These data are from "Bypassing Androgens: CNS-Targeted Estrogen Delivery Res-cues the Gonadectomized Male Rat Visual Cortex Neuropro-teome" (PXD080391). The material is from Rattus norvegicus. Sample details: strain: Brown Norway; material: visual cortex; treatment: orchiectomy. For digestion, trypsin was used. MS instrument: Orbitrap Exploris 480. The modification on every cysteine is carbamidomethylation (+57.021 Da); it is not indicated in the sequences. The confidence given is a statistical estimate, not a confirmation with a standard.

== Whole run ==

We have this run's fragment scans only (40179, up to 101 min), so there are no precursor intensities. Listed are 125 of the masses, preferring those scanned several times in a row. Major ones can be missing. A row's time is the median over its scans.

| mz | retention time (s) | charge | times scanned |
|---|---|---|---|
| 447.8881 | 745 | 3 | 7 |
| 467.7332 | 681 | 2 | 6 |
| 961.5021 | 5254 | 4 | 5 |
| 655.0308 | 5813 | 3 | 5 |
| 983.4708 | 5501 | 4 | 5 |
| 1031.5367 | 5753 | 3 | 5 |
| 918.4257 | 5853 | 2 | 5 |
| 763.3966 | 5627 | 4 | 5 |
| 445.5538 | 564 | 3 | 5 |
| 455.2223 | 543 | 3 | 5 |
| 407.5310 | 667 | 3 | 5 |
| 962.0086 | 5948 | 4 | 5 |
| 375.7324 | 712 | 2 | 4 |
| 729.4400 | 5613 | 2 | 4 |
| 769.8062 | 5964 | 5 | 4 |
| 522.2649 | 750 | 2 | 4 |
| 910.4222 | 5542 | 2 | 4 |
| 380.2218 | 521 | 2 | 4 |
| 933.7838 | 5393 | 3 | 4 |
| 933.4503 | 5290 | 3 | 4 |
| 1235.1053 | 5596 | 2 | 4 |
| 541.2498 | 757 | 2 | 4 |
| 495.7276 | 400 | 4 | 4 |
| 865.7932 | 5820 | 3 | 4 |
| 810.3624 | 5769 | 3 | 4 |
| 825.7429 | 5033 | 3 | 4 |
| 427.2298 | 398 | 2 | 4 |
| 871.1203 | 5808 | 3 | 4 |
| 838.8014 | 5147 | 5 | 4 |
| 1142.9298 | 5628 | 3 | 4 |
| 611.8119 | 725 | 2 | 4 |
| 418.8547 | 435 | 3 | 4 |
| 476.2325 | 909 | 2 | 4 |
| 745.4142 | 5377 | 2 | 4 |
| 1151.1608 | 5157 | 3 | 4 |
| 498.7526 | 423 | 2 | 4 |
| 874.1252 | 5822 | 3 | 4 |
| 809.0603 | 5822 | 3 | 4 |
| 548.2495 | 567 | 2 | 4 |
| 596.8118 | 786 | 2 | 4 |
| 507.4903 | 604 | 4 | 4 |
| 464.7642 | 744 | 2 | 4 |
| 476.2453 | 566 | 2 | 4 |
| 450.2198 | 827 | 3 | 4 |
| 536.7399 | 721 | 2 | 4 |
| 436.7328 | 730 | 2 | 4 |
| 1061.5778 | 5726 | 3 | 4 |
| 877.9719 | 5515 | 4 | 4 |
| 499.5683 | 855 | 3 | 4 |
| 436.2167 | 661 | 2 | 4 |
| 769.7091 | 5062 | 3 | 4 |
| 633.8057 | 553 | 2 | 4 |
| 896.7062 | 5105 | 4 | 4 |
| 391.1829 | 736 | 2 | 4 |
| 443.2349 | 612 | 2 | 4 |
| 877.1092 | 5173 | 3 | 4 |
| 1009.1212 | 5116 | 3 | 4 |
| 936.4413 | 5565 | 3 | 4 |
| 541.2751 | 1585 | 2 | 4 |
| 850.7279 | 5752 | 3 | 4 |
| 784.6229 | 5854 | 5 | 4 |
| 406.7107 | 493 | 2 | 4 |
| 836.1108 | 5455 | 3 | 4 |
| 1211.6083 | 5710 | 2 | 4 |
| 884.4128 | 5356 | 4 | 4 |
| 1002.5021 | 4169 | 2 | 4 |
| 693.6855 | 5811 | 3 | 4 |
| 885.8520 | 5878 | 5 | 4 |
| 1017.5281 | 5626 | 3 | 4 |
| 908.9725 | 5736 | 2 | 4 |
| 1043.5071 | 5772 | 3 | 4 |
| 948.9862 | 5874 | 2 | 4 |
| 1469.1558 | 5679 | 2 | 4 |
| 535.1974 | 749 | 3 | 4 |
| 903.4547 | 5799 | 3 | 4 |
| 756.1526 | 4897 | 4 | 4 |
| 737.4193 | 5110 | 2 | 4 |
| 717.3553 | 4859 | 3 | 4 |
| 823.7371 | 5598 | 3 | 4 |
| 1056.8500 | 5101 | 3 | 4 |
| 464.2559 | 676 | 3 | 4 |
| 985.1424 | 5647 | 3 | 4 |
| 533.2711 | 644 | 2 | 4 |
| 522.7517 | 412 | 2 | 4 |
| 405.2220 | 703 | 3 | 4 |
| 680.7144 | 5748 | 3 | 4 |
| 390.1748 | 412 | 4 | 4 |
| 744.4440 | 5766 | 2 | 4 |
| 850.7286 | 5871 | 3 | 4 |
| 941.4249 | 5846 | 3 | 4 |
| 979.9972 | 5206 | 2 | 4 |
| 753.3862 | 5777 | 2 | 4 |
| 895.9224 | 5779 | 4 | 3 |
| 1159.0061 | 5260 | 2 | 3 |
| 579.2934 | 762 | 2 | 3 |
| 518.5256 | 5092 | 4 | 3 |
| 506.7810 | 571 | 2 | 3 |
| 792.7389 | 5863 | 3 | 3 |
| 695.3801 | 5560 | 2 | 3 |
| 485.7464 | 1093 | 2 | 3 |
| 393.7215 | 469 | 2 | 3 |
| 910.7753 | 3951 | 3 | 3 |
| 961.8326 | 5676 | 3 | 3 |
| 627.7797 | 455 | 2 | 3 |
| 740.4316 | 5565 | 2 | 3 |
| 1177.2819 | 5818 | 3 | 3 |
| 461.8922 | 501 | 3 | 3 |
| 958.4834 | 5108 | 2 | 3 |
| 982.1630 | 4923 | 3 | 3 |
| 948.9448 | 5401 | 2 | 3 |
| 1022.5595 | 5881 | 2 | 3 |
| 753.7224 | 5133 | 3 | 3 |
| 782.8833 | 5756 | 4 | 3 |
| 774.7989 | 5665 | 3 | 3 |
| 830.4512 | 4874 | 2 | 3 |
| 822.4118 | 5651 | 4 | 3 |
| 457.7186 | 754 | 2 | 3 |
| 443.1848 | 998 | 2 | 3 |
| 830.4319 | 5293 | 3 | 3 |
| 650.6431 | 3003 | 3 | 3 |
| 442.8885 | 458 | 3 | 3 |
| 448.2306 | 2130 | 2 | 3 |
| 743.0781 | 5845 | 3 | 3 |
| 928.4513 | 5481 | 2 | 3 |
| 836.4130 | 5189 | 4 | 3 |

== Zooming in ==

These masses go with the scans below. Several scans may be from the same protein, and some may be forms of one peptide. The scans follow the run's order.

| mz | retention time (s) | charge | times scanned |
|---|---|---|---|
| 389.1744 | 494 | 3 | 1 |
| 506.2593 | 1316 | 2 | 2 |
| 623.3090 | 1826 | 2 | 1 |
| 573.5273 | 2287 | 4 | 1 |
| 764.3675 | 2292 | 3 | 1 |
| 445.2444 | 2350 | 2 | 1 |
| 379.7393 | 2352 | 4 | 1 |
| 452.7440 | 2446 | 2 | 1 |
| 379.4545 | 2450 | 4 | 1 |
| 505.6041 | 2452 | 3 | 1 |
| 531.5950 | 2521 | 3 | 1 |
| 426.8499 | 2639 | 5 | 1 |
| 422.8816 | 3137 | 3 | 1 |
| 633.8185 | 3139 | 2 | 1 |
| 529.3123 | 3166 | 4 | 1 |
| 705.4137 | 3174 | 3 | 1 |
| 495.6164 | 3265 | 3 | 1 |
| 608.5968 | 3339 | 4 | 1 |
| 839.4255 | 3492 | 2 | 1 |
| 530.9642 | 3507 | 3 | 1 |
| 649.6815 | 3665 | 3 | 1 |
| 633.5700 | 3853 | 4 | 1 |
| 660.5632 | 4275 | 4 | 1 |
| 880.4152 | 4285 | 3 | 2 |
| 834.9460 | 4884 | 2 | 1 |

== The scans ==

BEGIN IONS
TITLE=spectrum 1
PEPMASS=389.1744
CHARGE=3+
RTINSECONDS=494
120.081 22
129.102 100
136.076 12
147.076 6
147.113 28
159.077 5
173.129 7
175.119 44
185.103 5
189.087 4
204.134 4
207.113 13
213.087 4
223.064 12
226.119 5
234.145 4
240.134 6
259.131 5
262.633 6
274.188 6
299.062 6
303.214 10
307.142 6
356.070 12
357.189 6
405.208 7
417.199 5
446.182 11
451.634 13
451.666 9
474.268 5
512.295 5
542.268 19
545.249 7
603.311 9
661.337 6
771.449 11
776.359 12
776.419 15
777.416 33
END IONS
Ion assignments: 147.113: y1, 307.142: y2, 446.182: b3, 545.249: b4, 129.102: y1-H2O
Plausible peptides:
- CREVAENCK, 90%
Source protein: Isocitrate dehydrogenase [NAD] subunit alpha, mitochondrial (Idh3a, Q99NA5)

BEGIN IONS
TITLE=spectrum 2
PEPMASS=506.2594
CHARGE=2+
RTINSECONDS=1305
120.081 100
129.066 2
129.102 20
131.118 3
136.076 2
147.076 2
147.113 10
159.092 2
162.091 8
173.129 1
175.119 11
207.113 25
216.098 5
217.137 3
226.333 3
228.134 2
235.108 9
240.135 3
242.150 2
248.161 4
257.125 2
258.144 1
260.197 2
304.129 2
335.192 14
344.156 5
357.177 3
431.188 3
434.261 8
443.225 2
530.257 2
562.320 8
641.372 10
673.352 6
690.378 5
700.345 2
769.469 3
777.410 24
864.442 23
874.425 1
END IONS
Ion assignments: 147.113: y1, 248.161: y2, 335.192: y3, 434.261: y4, 562.320: y5, 690.378: y6, 777.410: y7, 864.442: y8, 235.108: b2, 129.102: y1-H2O, 673.352: y6-NH3, 304.129: b3-H2O, 207.113: a2, 216.098: int SQ, 228.134: int QV, 257.125: int QQ, 344.156: int SQQ, 431.188: int SSQQ, 443.225: int SQQV, 120.081: immonium F
Plausible peptides:
- FSSQQVSTK, 99%
Source protein: PC4 and SFRS1-interacting protein (Psip1, Q812D1)

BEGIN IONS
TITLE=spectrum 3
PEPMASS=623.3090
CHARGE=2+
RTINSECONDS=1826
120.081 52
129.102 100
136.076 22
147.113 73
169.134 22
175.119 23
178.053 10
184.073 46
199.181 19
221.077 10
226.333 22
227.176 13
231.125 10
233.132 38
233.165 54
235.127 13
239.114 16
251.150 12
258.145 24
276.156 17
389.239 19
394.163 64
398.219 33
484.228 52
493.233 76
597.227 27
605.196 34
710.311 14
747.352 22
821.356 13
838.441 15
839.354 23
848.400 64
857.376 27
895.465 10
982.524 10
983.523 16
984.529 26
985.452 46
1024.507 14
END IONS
Ion assignments: 147.113: y1, 276.156: y2, 389.239: y3, 747.352: y6, 848.400: y7, 985.452: y8, 493.233: y8++, 398.219: b3, 857.376: b7, 129.102: y1-H2O, 258.145: y2-H2O, 484.228: y8-H2O++, 233.165: a2, 239.114: int HT, 251.150: int IH, 120.081: immonium F
Plausible peptides:
- FIHTNEDLEK, 99%
Source protein: Glutathione S-transferase A6 (Gsta6, Q6AXY0)

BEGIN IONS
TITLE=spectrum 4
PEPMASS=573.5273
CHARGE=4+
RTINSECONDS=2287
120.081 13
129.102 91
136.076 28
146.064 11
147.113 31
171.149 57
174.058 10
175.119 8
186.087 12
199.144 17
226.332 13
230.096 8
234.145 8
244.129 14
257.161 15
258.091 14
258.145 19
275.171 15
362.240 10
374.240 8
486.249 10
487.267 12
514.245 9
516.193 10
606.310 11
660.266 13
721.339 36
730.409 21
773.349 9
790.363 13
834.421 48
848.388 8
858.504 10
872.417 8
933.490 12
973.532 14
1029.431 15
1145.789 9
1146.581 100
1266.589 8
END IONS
Ion assignments: 147.113: y1, 234.145: y2, 362.240: y3, 606.310: y5, 721.339: y6, 834.421: y7, 933.490: y8, 1266.589: y11, 790.363: y14++, 199.144: b2, 129.102: y1-H2O, 171.149: a2, 514.245: int KQPC, 516.193: int PSESD
Plausible peptides:
- VVKQPCPSESDMVIDEDKSK, 99%
Source protein: PC4 and SFRS1-interacting protein (Psip1, Q812D1)

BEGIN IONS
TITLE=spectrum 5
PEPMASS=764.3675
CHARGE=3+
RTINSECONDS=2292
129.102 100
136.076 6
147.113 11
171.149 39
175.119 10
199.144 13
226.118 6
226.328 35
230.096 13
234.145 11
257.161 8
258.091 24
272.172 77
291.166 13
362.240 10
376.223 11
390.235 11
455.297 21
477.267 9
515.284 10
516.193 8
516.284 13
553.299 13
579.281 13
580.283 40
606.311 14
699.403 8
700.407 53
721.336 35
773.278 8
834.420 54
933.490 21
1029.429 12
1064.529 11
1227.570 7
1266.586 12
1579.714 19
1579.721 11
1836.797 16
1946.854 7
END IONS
The same neutral mass as scan 4, in a different charge state and at about the same time. Recurring here: scan 4's y1, y2, y3, y5, y6, y7, y8 and y11.
Ion assignments: 147.113: y1, 234.145: y2, 362.240: y3, 477.267: y4, 606.311: y5, 721.336: y6, 834.420: y7, 933.490: y8, 1064.529: y9, 1266.586: y11, 1579.714: y14, 1836.797: y16, 199.144: b2, 455.297: b4, 1227.570: b11, 129.102: y1-H2O, 1946.854: y17-H2O, 171.149: a2, 516.193: int PSESD
Plausible peptides:
- VVKQPCPSESDMVIDEDKSK, 99%
Source protein: PC4 and SFRS1-interacting protein (Psip1, Q812D1)

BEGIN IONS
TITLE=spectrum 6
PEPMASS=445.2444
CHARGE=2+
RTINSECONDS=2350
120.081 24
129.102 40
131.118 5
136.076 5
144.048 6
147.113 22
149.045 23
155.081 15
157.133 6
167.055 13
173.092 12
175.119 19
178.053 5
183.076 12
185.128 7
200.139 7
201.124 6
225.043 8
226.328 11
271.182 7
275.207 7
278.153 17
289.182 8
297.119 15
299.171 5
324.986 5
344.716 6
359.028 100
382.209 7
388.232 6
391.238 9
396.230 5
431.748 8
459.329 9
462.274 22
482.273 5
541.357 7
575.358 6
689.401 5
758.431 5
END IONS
Ion assignments: 147.113: y1, 278.153: y2, 391.238: y3, 462.274: y4, 575.358: y5, 689.401: y6, 129.102: y1-H2O, 183.076: b2-H2O, 297.119: b3-H2O, 173.092: a2, 299.171: int ANI
Plausible peptides:
- EANIALMK, 99%
Source protein: Glutathione S-transferase A6 (Gsta6, Q6AXY0)

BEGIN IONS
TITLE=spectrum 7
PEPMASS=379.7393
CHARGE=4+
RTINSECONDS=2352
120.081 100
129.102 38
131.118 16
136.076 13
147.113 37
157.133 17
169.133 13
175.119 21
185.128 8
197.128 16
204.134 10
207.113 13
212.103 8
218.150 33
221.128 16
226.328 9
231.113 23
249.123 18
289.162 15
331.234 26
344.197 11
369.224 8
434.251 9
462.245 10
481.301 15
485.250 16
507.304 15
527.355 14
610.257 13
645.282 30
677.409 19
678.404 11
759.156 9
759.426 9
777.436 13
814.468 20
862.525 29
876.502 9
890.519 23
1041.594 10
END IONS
Ion assignments: 147.113: y1, 218.150: y2, 331.234: y3, 527.355: y5, 185.128: b2, 777.436: b7, 890.519: b8, 129.102: y1-H2O, 759.426: b7-H2O, 157.133: a2, 862.525: a8
Plausible peptides:
- AIHNKVNIVPVIAK, 99%
Source protein: Septin-2 (Septin2, Q91Y81)

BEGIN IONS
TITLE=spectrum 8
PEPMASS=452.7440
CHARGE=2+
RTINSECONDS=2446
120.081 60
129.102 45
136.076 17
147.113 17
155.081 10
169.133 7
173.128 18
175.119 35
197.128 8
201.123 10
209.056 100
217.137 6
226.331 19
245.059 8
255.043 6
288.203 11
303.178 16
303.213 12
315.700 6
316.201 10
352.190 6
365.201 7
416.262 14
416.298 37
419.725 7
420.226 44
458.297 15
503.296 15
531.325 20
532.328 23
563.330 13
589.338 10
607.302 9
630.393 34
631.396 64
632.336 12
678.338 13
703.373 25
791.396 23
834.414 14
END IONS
Ion assignments: 147.113: y1, 458.297: y4, 589.338: y5, 791.396: y7, 201.123: b2, 129.102: y1-H2O, 173.128: a2
Plausible peptides:
- ISDMPTIK, 90%
Source protein: Glutathione S-transferase A6 (Gsta6, Q6AXY0)

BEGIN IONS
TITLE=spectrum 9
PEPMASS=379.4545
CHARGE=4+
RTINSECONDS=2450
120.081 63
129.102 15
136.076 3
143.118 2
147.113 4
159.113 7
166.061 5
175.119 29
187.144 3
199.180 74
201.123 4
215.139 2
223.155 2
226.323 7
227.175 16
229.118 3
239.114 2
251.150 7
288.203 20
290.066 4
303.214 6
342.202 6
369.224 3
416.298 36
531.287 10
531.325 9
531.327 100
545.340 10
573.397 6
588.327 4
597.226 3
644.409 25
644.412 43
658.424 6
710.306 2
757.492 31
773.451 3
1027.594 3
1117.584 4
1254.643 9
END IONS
Relative to scan 3, the neutral mass is about 269.19 Da heavier. Moved by the same mass: that scan's y1 to 416.298 (y3 here), y2 to 545.340 (y4 here), y3 to 658.424 (y5 here), y7 to 1117.584 (y9 here), y8 to 1254.643 (y10 here).
Ion assignments: 175.119: y1, 288.203: y2, 416.298: y3, 545.340: y4, 658.424: y5, 773.451: y6, 1117.584: y9, 1254.643: y10, 120.081: immonium F
Plausible peptides:
- FIHTNEDLEKLR, 99%
Source protein: Glutathione S-transferase A6 (Gsta6, Q6AXY0)

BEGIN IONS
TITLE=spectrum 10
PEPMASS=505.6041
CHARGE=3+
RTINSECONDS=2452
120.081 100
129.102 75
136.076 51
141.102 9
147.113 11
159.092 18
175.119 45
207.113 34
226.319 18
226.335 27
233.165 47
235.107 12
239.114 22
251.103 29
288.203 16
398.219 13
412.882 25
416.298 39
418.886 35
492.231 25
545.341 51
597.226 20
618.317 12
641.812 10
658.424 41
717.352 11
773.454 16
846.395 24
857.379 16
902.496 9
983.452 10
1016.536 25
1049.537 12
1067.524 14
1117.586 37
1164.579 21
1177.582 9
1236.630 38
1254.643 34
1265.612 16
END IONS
Same neutral mass as scan 9, at another charge and at about the same time. The peaks in common include scan 9's y1, y2, y3, y4, y5, y6, y9 and y10.
Ion assignments: 175.119: y1, 288.203: y2, 416.298: y3, 545.341: y4, 658.424: y5, 773.454: y6, 902.496: y7, 1016.536: y8, 1117.586: y9, 1254.643: y10, 418.886: y10+++, 398.219: b3, 857.379: b7, 1236.630: y10-H2O, 233.165: a2, 239.114: int HT, 120.081: immonium F
Plausible peptides:
- FIHTNEDLEKLR, 99%
Source protein: Glutathione S-transferase A6 (Gsta6, Q6AXY0)

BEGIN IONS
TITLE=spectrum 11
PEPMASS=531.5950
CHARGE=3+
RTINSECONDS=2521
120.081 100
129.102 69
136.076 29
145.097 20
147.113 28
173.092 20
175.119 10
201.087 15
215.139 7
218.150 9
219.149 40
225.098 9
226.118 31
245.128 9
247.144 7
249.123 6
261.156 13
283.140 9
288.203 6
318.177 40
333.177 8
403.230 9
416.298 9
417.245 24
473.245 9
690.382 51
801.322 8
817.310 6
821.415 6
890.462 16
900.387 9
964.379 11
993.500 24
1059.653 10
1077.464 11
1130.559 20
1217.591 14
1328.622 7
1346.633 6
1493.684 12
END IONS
Ion assignments: 147.113: y1, 261.156: y2, 318.177: y3, 417.245: y4, 993.500: y9, 1130.559: y10, 1217.591: y11, 1346.633: y12, 247.144: b2, 900.387: b8, 129.102: y1-H2O, 1328.622: y12-H2O, 219.149: a2, 225.098: int SH, 120.081: immonium F, 136.076: immonium Y
Plausible peptides:
- VFESHGQDYLVGNK, 99%
Source protein: Glutathione S-transferase A6 (Gsta6, Q6AXY0)

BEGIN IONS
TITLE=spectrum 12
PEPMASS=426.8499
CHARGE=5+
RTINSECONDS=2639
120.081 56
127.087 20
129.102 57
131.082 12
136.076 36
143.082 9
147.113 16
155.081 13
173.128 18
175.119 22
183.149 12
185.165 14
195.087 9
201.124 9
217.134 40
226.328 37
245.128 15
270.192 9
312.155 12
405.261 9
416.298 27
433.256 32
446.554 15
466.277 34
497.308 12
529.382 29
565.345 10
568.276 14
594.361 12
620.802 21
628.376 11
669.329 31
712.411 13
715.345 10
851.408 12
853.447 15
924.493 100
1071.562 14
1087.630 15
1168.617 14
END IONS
Ion assignments: 147.113: y1, 416.298: y3, 529.382: y4, 1087.630: y9, 155.081: b2, 497.308: b5, 594.361: b6, 129.102: y1-H2O, 127.087: a2
Plausible peptides:
- GPLKTPIAAGHPSM(ox)NLLLRK, 90%
Source protein: Isocitrate dehydrogenase [NAD] subunit alpha, mitochondrial (Idh3a, Q99NA5)

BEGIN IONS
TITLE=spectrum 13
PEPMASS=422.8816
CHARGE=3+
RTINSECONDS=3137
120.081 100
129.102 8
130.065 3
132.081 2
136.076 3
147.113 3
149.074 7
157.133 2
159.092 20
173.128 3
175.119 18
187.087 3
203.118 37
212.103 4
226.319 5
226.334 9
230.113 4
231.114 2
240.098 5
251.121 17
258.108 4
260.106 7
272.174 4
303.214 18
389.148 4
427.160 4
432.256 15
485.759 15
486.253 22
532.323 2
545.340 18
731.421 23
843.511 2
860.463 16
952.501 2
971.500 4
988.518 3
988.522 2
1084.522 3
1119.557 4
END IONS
Ion assignments: 175.119: y1, 303.214: y2, 432.256: y3, 545.340: y4, 731.421: y5, 860.463: y6, 988.522: y7, 1119.557: y8, 971.500: y7-NH3, 485.759: y7-H2O++, 486.253: y7-NH3++, 251.121: a2, 230.113: int QE-CO, 240.098: int QE-H2O, 258.108: int QE, 260.106: int MQ, 389.148: int MQE, 120.081: immonium F, 159.092: immonium W
Plausible peptides:
- FMQEWLEKR, 99%
Source protein: acylphosphatase (Acyp1, A0A0G2K899)

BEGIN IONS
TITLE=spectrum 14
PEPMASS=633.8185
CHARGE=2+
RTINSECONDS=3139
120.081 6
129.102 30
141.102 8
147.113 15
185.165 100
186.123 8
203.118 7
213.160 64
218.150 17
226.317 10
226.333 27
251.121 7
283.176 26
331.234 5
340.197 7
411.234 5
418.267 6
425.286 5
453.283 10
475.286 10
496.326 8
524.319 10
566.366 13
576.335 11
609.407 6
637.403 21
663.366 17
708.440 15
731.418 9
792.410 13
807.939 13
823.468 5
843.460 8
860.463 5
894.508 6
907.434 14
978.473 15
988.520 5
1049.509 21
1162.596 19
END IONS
Same neutral mass as scan 13, at another charge and at about the same time. The peaks in common include scan 13's y5, y6 and y7.
Ion assignments: 731.418: y5, 860.463: y6, 988.520: y7, 251.121: a2, 120.081: immonium F
Plausible peptides:
- FMQEWLEKR, 90%
Source protein: acylphosphatase (Acyp1, A0A0G2K899)

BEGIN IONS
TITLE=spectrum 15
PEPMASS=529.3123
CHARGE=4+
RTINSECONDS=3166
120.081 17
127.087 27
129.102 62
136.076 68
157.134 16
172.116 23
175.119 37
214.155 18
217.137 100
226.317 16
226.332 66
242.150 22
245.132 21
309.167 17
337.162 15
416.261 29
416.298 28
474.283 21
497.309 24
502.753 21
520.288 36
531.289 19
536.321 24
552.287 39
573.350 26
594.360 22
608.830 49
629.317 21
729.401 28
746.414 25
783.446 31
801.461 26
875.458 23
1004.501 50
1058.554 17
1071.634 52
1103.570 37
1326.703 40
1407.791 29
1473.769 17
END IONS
Relative to scan 12, this peptide measures about 15.99 Da lighter. The peaks in common include that scan's b5, b6 and y3. Moved by the same mass: scan 12's y9 to 1071.634.
Ion assignments: 416.298: y3, 1071.634: y9, 536.321: y9++, 1407.791: y13, 497.309: b5, 594.360: b6, 129.102: y1-H2O, 416.261: b9-H2O++, 127.087: a2
Plausible peptides:
- GPLKTPIAAGHPSMNLLLRK, 90%
Source protein: Isocitrate dehydrogenase [NAD] subunit alpha, mitochondrial (Idh3a, Q99NA5)

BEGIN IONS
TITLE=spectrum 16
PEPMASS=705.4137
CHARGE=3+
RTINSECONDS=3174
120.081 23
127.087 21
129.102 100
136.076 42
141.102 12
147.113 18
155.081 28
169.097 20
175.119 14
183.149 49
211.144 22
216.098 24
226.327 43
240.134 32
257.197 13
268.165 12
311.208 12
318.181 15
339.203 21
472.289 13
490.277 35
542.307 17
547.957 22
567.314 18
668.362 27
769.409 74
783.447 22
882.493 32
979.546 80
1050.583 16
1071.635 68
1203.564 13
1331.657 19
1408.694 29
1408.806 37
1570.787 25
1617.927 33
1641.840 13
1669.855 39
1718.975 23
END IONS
Against scan 12, this peptide measures about 15.99 Da lighter. Shared peaks include that scan's b2 and y1. Moved by the same mass: that scan's y9 to 1071.635.
Ion assignments: 147.113: y1, 1071.635: y9, 1617.927: y15, 1718.975: y16, 155.081: b2, 268.165: b3, 129.102: y1-H2O, 127.087: a2
Plausible peptides:
- GPLKTPIAAGHPSMNLLLRK, 90%
Source protein: Isocitrate dehydrogenase [NAD] subunit alpha, mitochondrial (Idh3a, Q99NA5)

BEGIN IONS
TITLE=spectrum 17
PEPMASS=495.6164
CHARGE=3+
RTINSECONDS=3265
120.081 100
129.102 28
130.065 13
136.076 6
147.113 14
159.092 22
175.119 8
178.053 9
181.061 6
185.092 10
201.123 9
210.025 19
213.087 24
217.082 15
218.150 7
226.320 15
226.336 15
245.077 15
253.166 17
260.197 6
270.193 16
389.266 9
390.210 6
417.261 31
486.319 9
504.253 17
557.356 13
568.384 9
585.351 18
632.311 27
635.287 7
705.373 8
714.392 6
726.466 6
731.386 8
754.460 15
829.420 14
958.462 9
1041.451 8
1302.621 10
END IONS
Ion assignments: 175.119: y1, 390.210: y3, 504.253: y4, 632.311: y5, 731.386: y6, 568.384: b6, 754.460: b7, 726.466: a7, 159.092: immonium W
Plausible peptides:
- KLGLVGWVQNTNR, 99%
Source protein: acylphosphatase (Acyp1, A0A0G2K899)
Another precursor seems to contribute: LRFPAEDEFPDLSSHNNHM(ox)AK, charge 5, m/z 495.03; its peaks: 147.113: y1, 218.150: y2, 270.193: b2, 417.261: b3, 585.351: b5, 714.392: b6, 829.420: b7, 958.462: b8, 1041.451: y9

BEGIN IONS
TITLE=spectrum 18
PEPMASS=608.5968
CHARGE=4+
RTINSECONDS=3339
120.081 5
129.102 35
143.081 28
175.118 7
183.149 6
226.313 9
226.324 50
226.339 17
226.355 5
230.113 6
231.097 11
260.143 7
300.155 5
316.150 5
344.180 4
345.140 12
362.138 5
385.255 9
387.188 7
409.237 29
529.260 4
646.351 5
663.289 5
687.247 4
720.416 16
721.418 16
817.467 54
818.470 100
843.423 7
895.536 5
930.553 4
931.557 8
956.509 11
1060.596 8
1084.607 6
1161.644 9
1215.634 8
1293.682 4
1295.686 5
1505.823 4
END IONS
Ion assignments: 175.118: y1, 1295.686: y12, 1505.823: y14, 895.536: y8-CH4SO
Plausible peptides:
- MGLKGPLKTPIAAGHPSM(ox)NLLLR, 60%
Source protein: Isocitrate dehydrogenase [NAD] subunit alpha, mitochondrial (Idh3a, Q99NA5), if the peptide is right
Another precursor seems to contribute: AASDIAMTELPPTHPIR, charge 3, m/z 607.32; its peaks: 143.081: b2, 230.113: b3, 345.140: b4, 385.255: y3, 529.260: b6, 720.416: y6, 817.467: y7, 930.553: y8

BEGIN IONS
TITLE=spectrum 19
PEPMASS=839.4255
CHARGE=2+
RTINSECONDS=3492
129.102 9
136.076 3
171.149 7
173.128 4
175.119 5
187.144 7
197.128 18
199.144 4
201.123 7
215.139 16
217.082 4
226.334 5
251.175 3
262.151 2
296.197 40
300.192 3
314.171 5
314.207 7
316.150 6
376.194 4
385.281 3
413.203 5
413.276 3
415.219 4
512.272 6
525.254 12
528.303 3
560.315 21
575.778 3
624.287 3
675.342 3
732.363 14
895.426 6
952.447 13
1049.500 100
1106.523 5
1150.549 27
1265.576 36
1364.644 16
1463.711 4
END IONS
Ion assignments: 175.119: y1, 262.151: y2, 376.194: y3, 560.315: y5, 675.342: y6, 732.363: y7, 895.426: y8, 952.447: y9, 1049.500: y10, 525.254: y10++, 1150.549: y11, 575.778: y11++, 1265.576: y12, 1364.644: y13, 1463.711: y14, 215.139: b2, 314.207: b3, 413.276: b4, 528.303: b5, 624.287: y12-H2O++, 197.128: b2-H2O, 296.197: b3-H2O, 187.144: a2, 385.281: a4, 171.149: int VV-CO, 173.128: int TV-CO, 199.144: int VV, 201.123: int TV, 217.082: int DT, 300.192: int TVV, 314.171: int VVD, 316.150: int VDT, 413.203: int VDTP, 415.219: int TVVD, 136.076: immonium Y
Plausible peptides:
- LTVVDTPGYGDAINSR, 99%
Source protein: Septin-2 (Septin2, Q91Y81)

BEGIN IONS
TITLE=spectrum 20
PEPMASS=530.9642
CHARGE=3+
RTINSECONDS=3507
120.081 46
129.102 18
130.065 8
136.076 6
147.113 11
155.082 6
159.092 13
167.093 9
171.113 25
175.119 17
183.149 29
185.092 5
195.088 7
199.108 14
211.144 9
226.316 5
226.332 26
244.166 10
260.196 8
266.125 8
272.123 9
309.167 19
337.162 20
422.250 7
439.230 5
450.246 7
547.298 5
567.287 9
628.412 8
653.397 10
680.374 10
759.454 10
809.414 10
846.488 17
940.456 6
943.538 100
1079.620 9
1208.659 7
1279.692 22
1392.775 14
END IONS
Ion assignments: 175.119: y1, 628.412: y5, 759.454: y6, 846.488: y7, 943.538: y8, 1208.659: y11, 1279.692: y12, 1392.775: y13, 199.108: b2, 171.113: a2, 167.093: int GH-CO, 183.149: int PI-CO, 185.092: int PS, 195.088: int GH, 211.144: int PI, 266.125: int AGH, 337.162: int AAGH, 547.298: int PIAAGH
Plausible peptides:
- TPIAAGHPSMNLLLR, 99%
Source protein: Isocitrate dehydrogenase [NAD] subunit alpha, mitochondrial (Idh3a, Q99NA5)
Another precursor seems to contribute: SGKGPILMELQTYR, charge 3, m/z 531.62; its peaks: 439.230: y3, 567.287: y4, 653.397: b7, 680.374: y5, 809.414: y6, 940.456: y7

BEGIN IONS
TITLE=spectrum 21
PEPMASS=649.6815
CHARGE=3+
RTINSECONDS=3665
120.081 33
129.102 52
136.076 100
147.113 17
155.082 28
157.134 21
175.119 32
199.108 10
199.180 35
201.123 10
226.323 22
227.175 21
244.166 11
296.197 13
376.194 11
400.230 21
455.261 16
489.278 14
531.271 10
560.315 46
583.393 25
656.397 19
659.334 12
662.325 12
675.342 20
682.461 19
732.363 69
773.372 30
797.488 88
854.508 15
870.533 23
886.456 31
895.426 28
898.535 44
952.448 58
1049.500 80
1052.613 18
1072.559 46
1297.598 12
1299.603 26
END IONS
Relative to scan 19, the neutral mass is about 269.19 Da heavier. Shared peaks include that scan's y1, y3, y5, y6, y7, y8, y9 and y10. Shifted by that mass: scan 19's b3 to 583.393 (b5 here), b4 to 682.461 (b6 here), b5 to 797.488 (b7 here).
Ion assignments: 175.119: y1, 376.194: y3, 489.278: y4, 560.315: y5, 675.342: y6, 732.363: y7, 895.426: y8, 952.448: y9, 1049.500: y10, 583.393: b5, 682.461: b6, 797.488: b7, 898.535: b8, 1052.613: b10, 155.082: int PG, 199.108: int TP, 201.123: int TV, 136.076: immonium Y
Plausible peptides:
- LRLTVVDTPGYGDAINSR, 99%
Source protein: Septin-2 (Septin2, Q91Y81)

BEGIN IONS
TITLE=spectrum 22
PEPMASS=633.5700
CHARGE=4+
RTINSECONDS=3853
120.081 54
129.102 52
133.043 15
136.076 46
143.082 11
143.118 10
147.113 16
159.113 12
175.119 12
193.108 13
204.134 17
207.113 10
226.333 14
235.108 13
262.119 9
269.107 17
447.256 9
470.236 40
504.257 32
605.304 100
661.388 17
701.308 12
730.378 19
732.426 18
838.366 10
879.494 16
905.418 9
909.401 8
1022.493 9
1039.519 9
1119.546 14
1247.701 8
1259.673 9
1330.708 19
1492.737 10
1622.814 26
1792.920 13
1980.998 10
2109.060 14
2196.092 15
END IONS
Ion assignments: 147.113: y1, 204.134: y2, 447.256: y4, 661.388: y6, 732.426: y7, 879.494: y8, 1039.519: y9, 269.107: b2, 701.308: b6, 838.366: b7, 909.401: b8, 1492.737: b14, 129.102: y1-H2O, 1022.493: y9-NH3, 2196.092: b20-NH3, 120.081: immonium F, 133.043: immonium C(cam)
Plausible peptides:
- HMGLFDHAAKIEAACFATIKDGK, 99%
Source protein: Isocitrate dehydrogenase [NAD] subunit alpha, mitochondrial (Idh3a, Q99NA5)
Another precursor seems to contribute: AAVPSGASTGIYEALELRDNDKTR, charge 4, m/z 634.33; its peaks: 143.082: b2, 175.119: y1, 1259.673: y10, 1330.708: y11, 1622.814: y13, 1792.920: y15, 1980.998: y17, 2109.060: y19

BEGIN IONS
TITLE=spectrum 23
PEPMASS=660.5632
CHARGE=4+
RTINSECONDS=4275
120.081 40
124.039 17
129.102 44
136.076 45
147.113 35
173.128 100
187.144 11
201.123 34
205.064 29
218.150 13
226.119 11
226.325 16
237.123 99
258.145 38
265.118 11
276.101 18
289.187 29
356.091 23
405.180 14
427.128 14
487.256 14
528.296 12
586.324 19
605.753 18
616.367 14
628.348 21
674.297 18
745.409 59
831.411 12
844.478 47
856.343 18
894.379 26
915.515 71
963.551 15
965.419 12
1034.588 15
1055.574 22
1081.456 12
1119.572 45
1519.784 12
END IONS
Ion assignments: 147.113: y1, 963.551: y8, 1034.588: y9, 1519.784: y13, 265.118: b2, 129.102: y1-H2O, 258.145: y2-H2O, 831.411: y14-H2O++, 237.123: a2, 120.081: immonium F, 136.076: immonium Y
Plausible peptides:
- TYPGVMHSSCPQEMAAVKEFLEK, 60%
Source protein: Acyl-protein thioesterase 2 (Lypla2, Q9QYL8), if the peptide is right

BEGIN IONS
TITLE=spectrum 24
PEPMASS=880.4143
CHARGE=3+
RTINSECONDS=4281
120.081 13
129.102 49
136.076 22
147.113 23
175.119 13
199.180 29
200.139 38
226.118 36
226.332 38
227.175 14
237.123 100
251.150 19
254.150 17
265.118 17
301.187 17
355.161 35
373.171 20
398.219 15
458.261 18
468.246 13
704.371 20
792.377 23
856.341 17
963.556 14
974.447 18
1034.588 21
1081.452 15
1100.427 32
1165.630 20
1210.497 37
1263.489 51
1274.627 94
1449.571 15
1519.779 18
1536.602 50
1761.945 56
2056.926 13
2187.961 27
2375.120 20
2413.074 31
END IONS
Ion assignments: 147.113: y1, 963.556: y8, 1034.588: y9, 1165.630: y10, 1519.779: y13, 2375.120: y21, 792.377: y21+++, 265.118: b2, 129.102: y1-H2O, 237.123: a2, 254.150: int PGV, 355.161: int PQE, 120.081: immonium F, 136.076: immonium Y
Plausible peptides:
- TYPGVMHSSCPQEMAAVKEFLEK, 90%
Source protein: Acyl-protein thioesterase 2 (Lypla2, Q9QYL8)

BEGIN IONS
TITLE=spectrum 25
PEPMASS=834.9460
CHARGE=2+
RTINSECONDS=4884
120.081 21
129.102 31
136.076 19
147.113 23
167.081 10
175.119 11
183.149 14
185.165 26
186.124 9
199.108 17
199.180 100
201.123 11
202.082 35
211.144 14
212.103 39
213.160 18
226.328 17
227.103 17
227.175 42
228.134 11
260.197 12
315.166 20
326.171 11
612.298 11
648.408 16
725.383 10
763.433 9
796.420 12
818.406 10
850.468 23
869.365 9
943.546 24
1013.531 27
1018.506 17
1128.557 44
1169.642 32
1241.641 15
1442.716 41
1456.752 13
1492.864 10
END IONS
Ion assignments: 147.113: y1, 260.197: y2, 648.408: y5, 763.433: y6, 850.468: y7, 1013.531: y8, 1128.557: y9, 1241.641: y10, 1442.716: y12, 227.175: b2, 129.102: y1-H2O, 199.180: a2, 201.123: int IS, 202.082: int SN, 228.134: int NL, 315.166: int ISN, 120.081: immonium F, 136.076: immonium Y
Plausible peptides:
- IISNLDYSDFQIIK, 99%
Source protein: acylphosphatase (Acyp1, A0A0G2K899)
Another precursor seems to contribute: VIAPTNAEVLPILPEPESLELKK, charge 3, m/z 834.15; its peaks: 213.160: b2, 796.420: b8, 943.546: y8, 1169.642: y10, 1492.864: y13

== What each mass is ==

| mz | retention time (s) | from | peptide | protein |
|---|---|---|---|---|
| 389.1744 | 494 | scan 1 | CREVAENCK | Idh3a |
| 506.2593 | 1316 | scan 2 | FSSQQVSTK | Psip1 |
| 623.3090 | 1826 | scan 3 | FIHTNEDLEK | Gsta6 |
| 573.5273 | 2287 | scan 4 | VVKQPCPSESDMVIDEDKSK | Psip1 |
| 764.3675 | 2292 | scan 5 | VVKQPCPSESDMVIDEDKSK | Psip1 |
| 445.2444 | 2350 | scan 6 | EANIALMK | Gsta6 |
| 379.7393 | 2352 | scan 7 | AIHNKVNIVPVIAK | Septin2 |
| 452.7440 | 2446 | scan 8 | ISDMPTIK | Gsta6 |
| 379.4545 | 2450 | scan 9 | FIHTNEDLEKLR | Gsta6 |
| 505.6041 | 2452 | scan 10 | FIHTNEDLEKLR | Gsta6 |
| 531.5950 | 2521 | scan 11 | VFESHGQDYLVGNK | Gsta6 |
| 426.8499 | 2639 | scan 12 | GPLKTPIAAGHPSM(ox)NLLLRK | Idh3a |
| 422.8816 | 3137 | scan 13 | FMQEWLEKR | Acyp1 |
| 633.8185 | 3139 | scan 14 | FMQEWLEKR | Acyp1 |
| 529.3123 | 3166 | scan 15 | GPLKTPIAAGHPSMNLLLRK | Idh3a |
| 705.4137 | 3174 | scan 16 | GPLKTPIAAGHPSMNLLLRK | Idh3a |
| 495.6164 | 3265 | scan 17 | KLGLVGWVQNTNR | Acyp1 |
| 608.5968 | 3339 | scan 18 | MGLKGPLKTPIAAGHPSM(ox)NLLLR (uncertain) | Idh3a, if the peptide is right |
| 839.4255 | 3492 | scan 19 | LTVVDTPGYGDAINSR | Septin2 |
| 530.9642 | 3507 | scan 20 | TPIAAGHPSMNLLLR | Idh3a |
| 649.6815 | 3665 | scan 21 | LRLTVVDTPGYGDAINSR | Septin2 |
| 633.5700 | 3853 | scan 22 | HMGLFDHAAKIEAACFATIKDGK | Idh3a |
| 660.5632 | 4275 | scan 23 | TYPGVMHSSCPQEMAAVKEFLEK (uncertain) | Lypla2, if the peptide is right |
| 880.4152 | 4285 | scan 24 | TYPGVMHSSCPQEMAAVKEFLEK | Lypla2 |
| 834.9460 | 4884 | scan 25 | IISNLDYSDFQIIK | Acyp1 |

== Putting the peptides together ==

- Scans 1, 12, 15, 16, 20 and 22: 4 peptides of Isocitrate dehydrogenase [NAD] subunit alpha, mitochondrial (Idh3a, Q99NA5). These scans cover residues 97-116, 215-223 and 317-339 of its 366 residues. Scan 18 may belong here too.
- Scans 2, 4 and 5: 2 peptides of PC4 and SFRS1-interacting protein (Psip1, Q812D1). These scans cover residues 92-100 and 198-217 of its 528 residues.
- Scans 3, 6, 8, 9, 10 and 11: 5 peptides of Glutathione S-transferase A6 (Gsta6, Q6AXY0). These scans cover residues 34-45, 118-125, 139-152 and 188-195 of its 222 residues.
- Scans 7, 19 and 21: 3 peptides of Septin-2 (Septin2, Q91Y81). These scans cover residues 95-112 and 170-183 of its 361 residues.
- Scans 13, 14, 17 and 25: 3 peptides of acylphosphatase (Acyp1, A0A0G2K899). These scans cover residues 148-160, 176-184 and 201-214 of its 214 residues.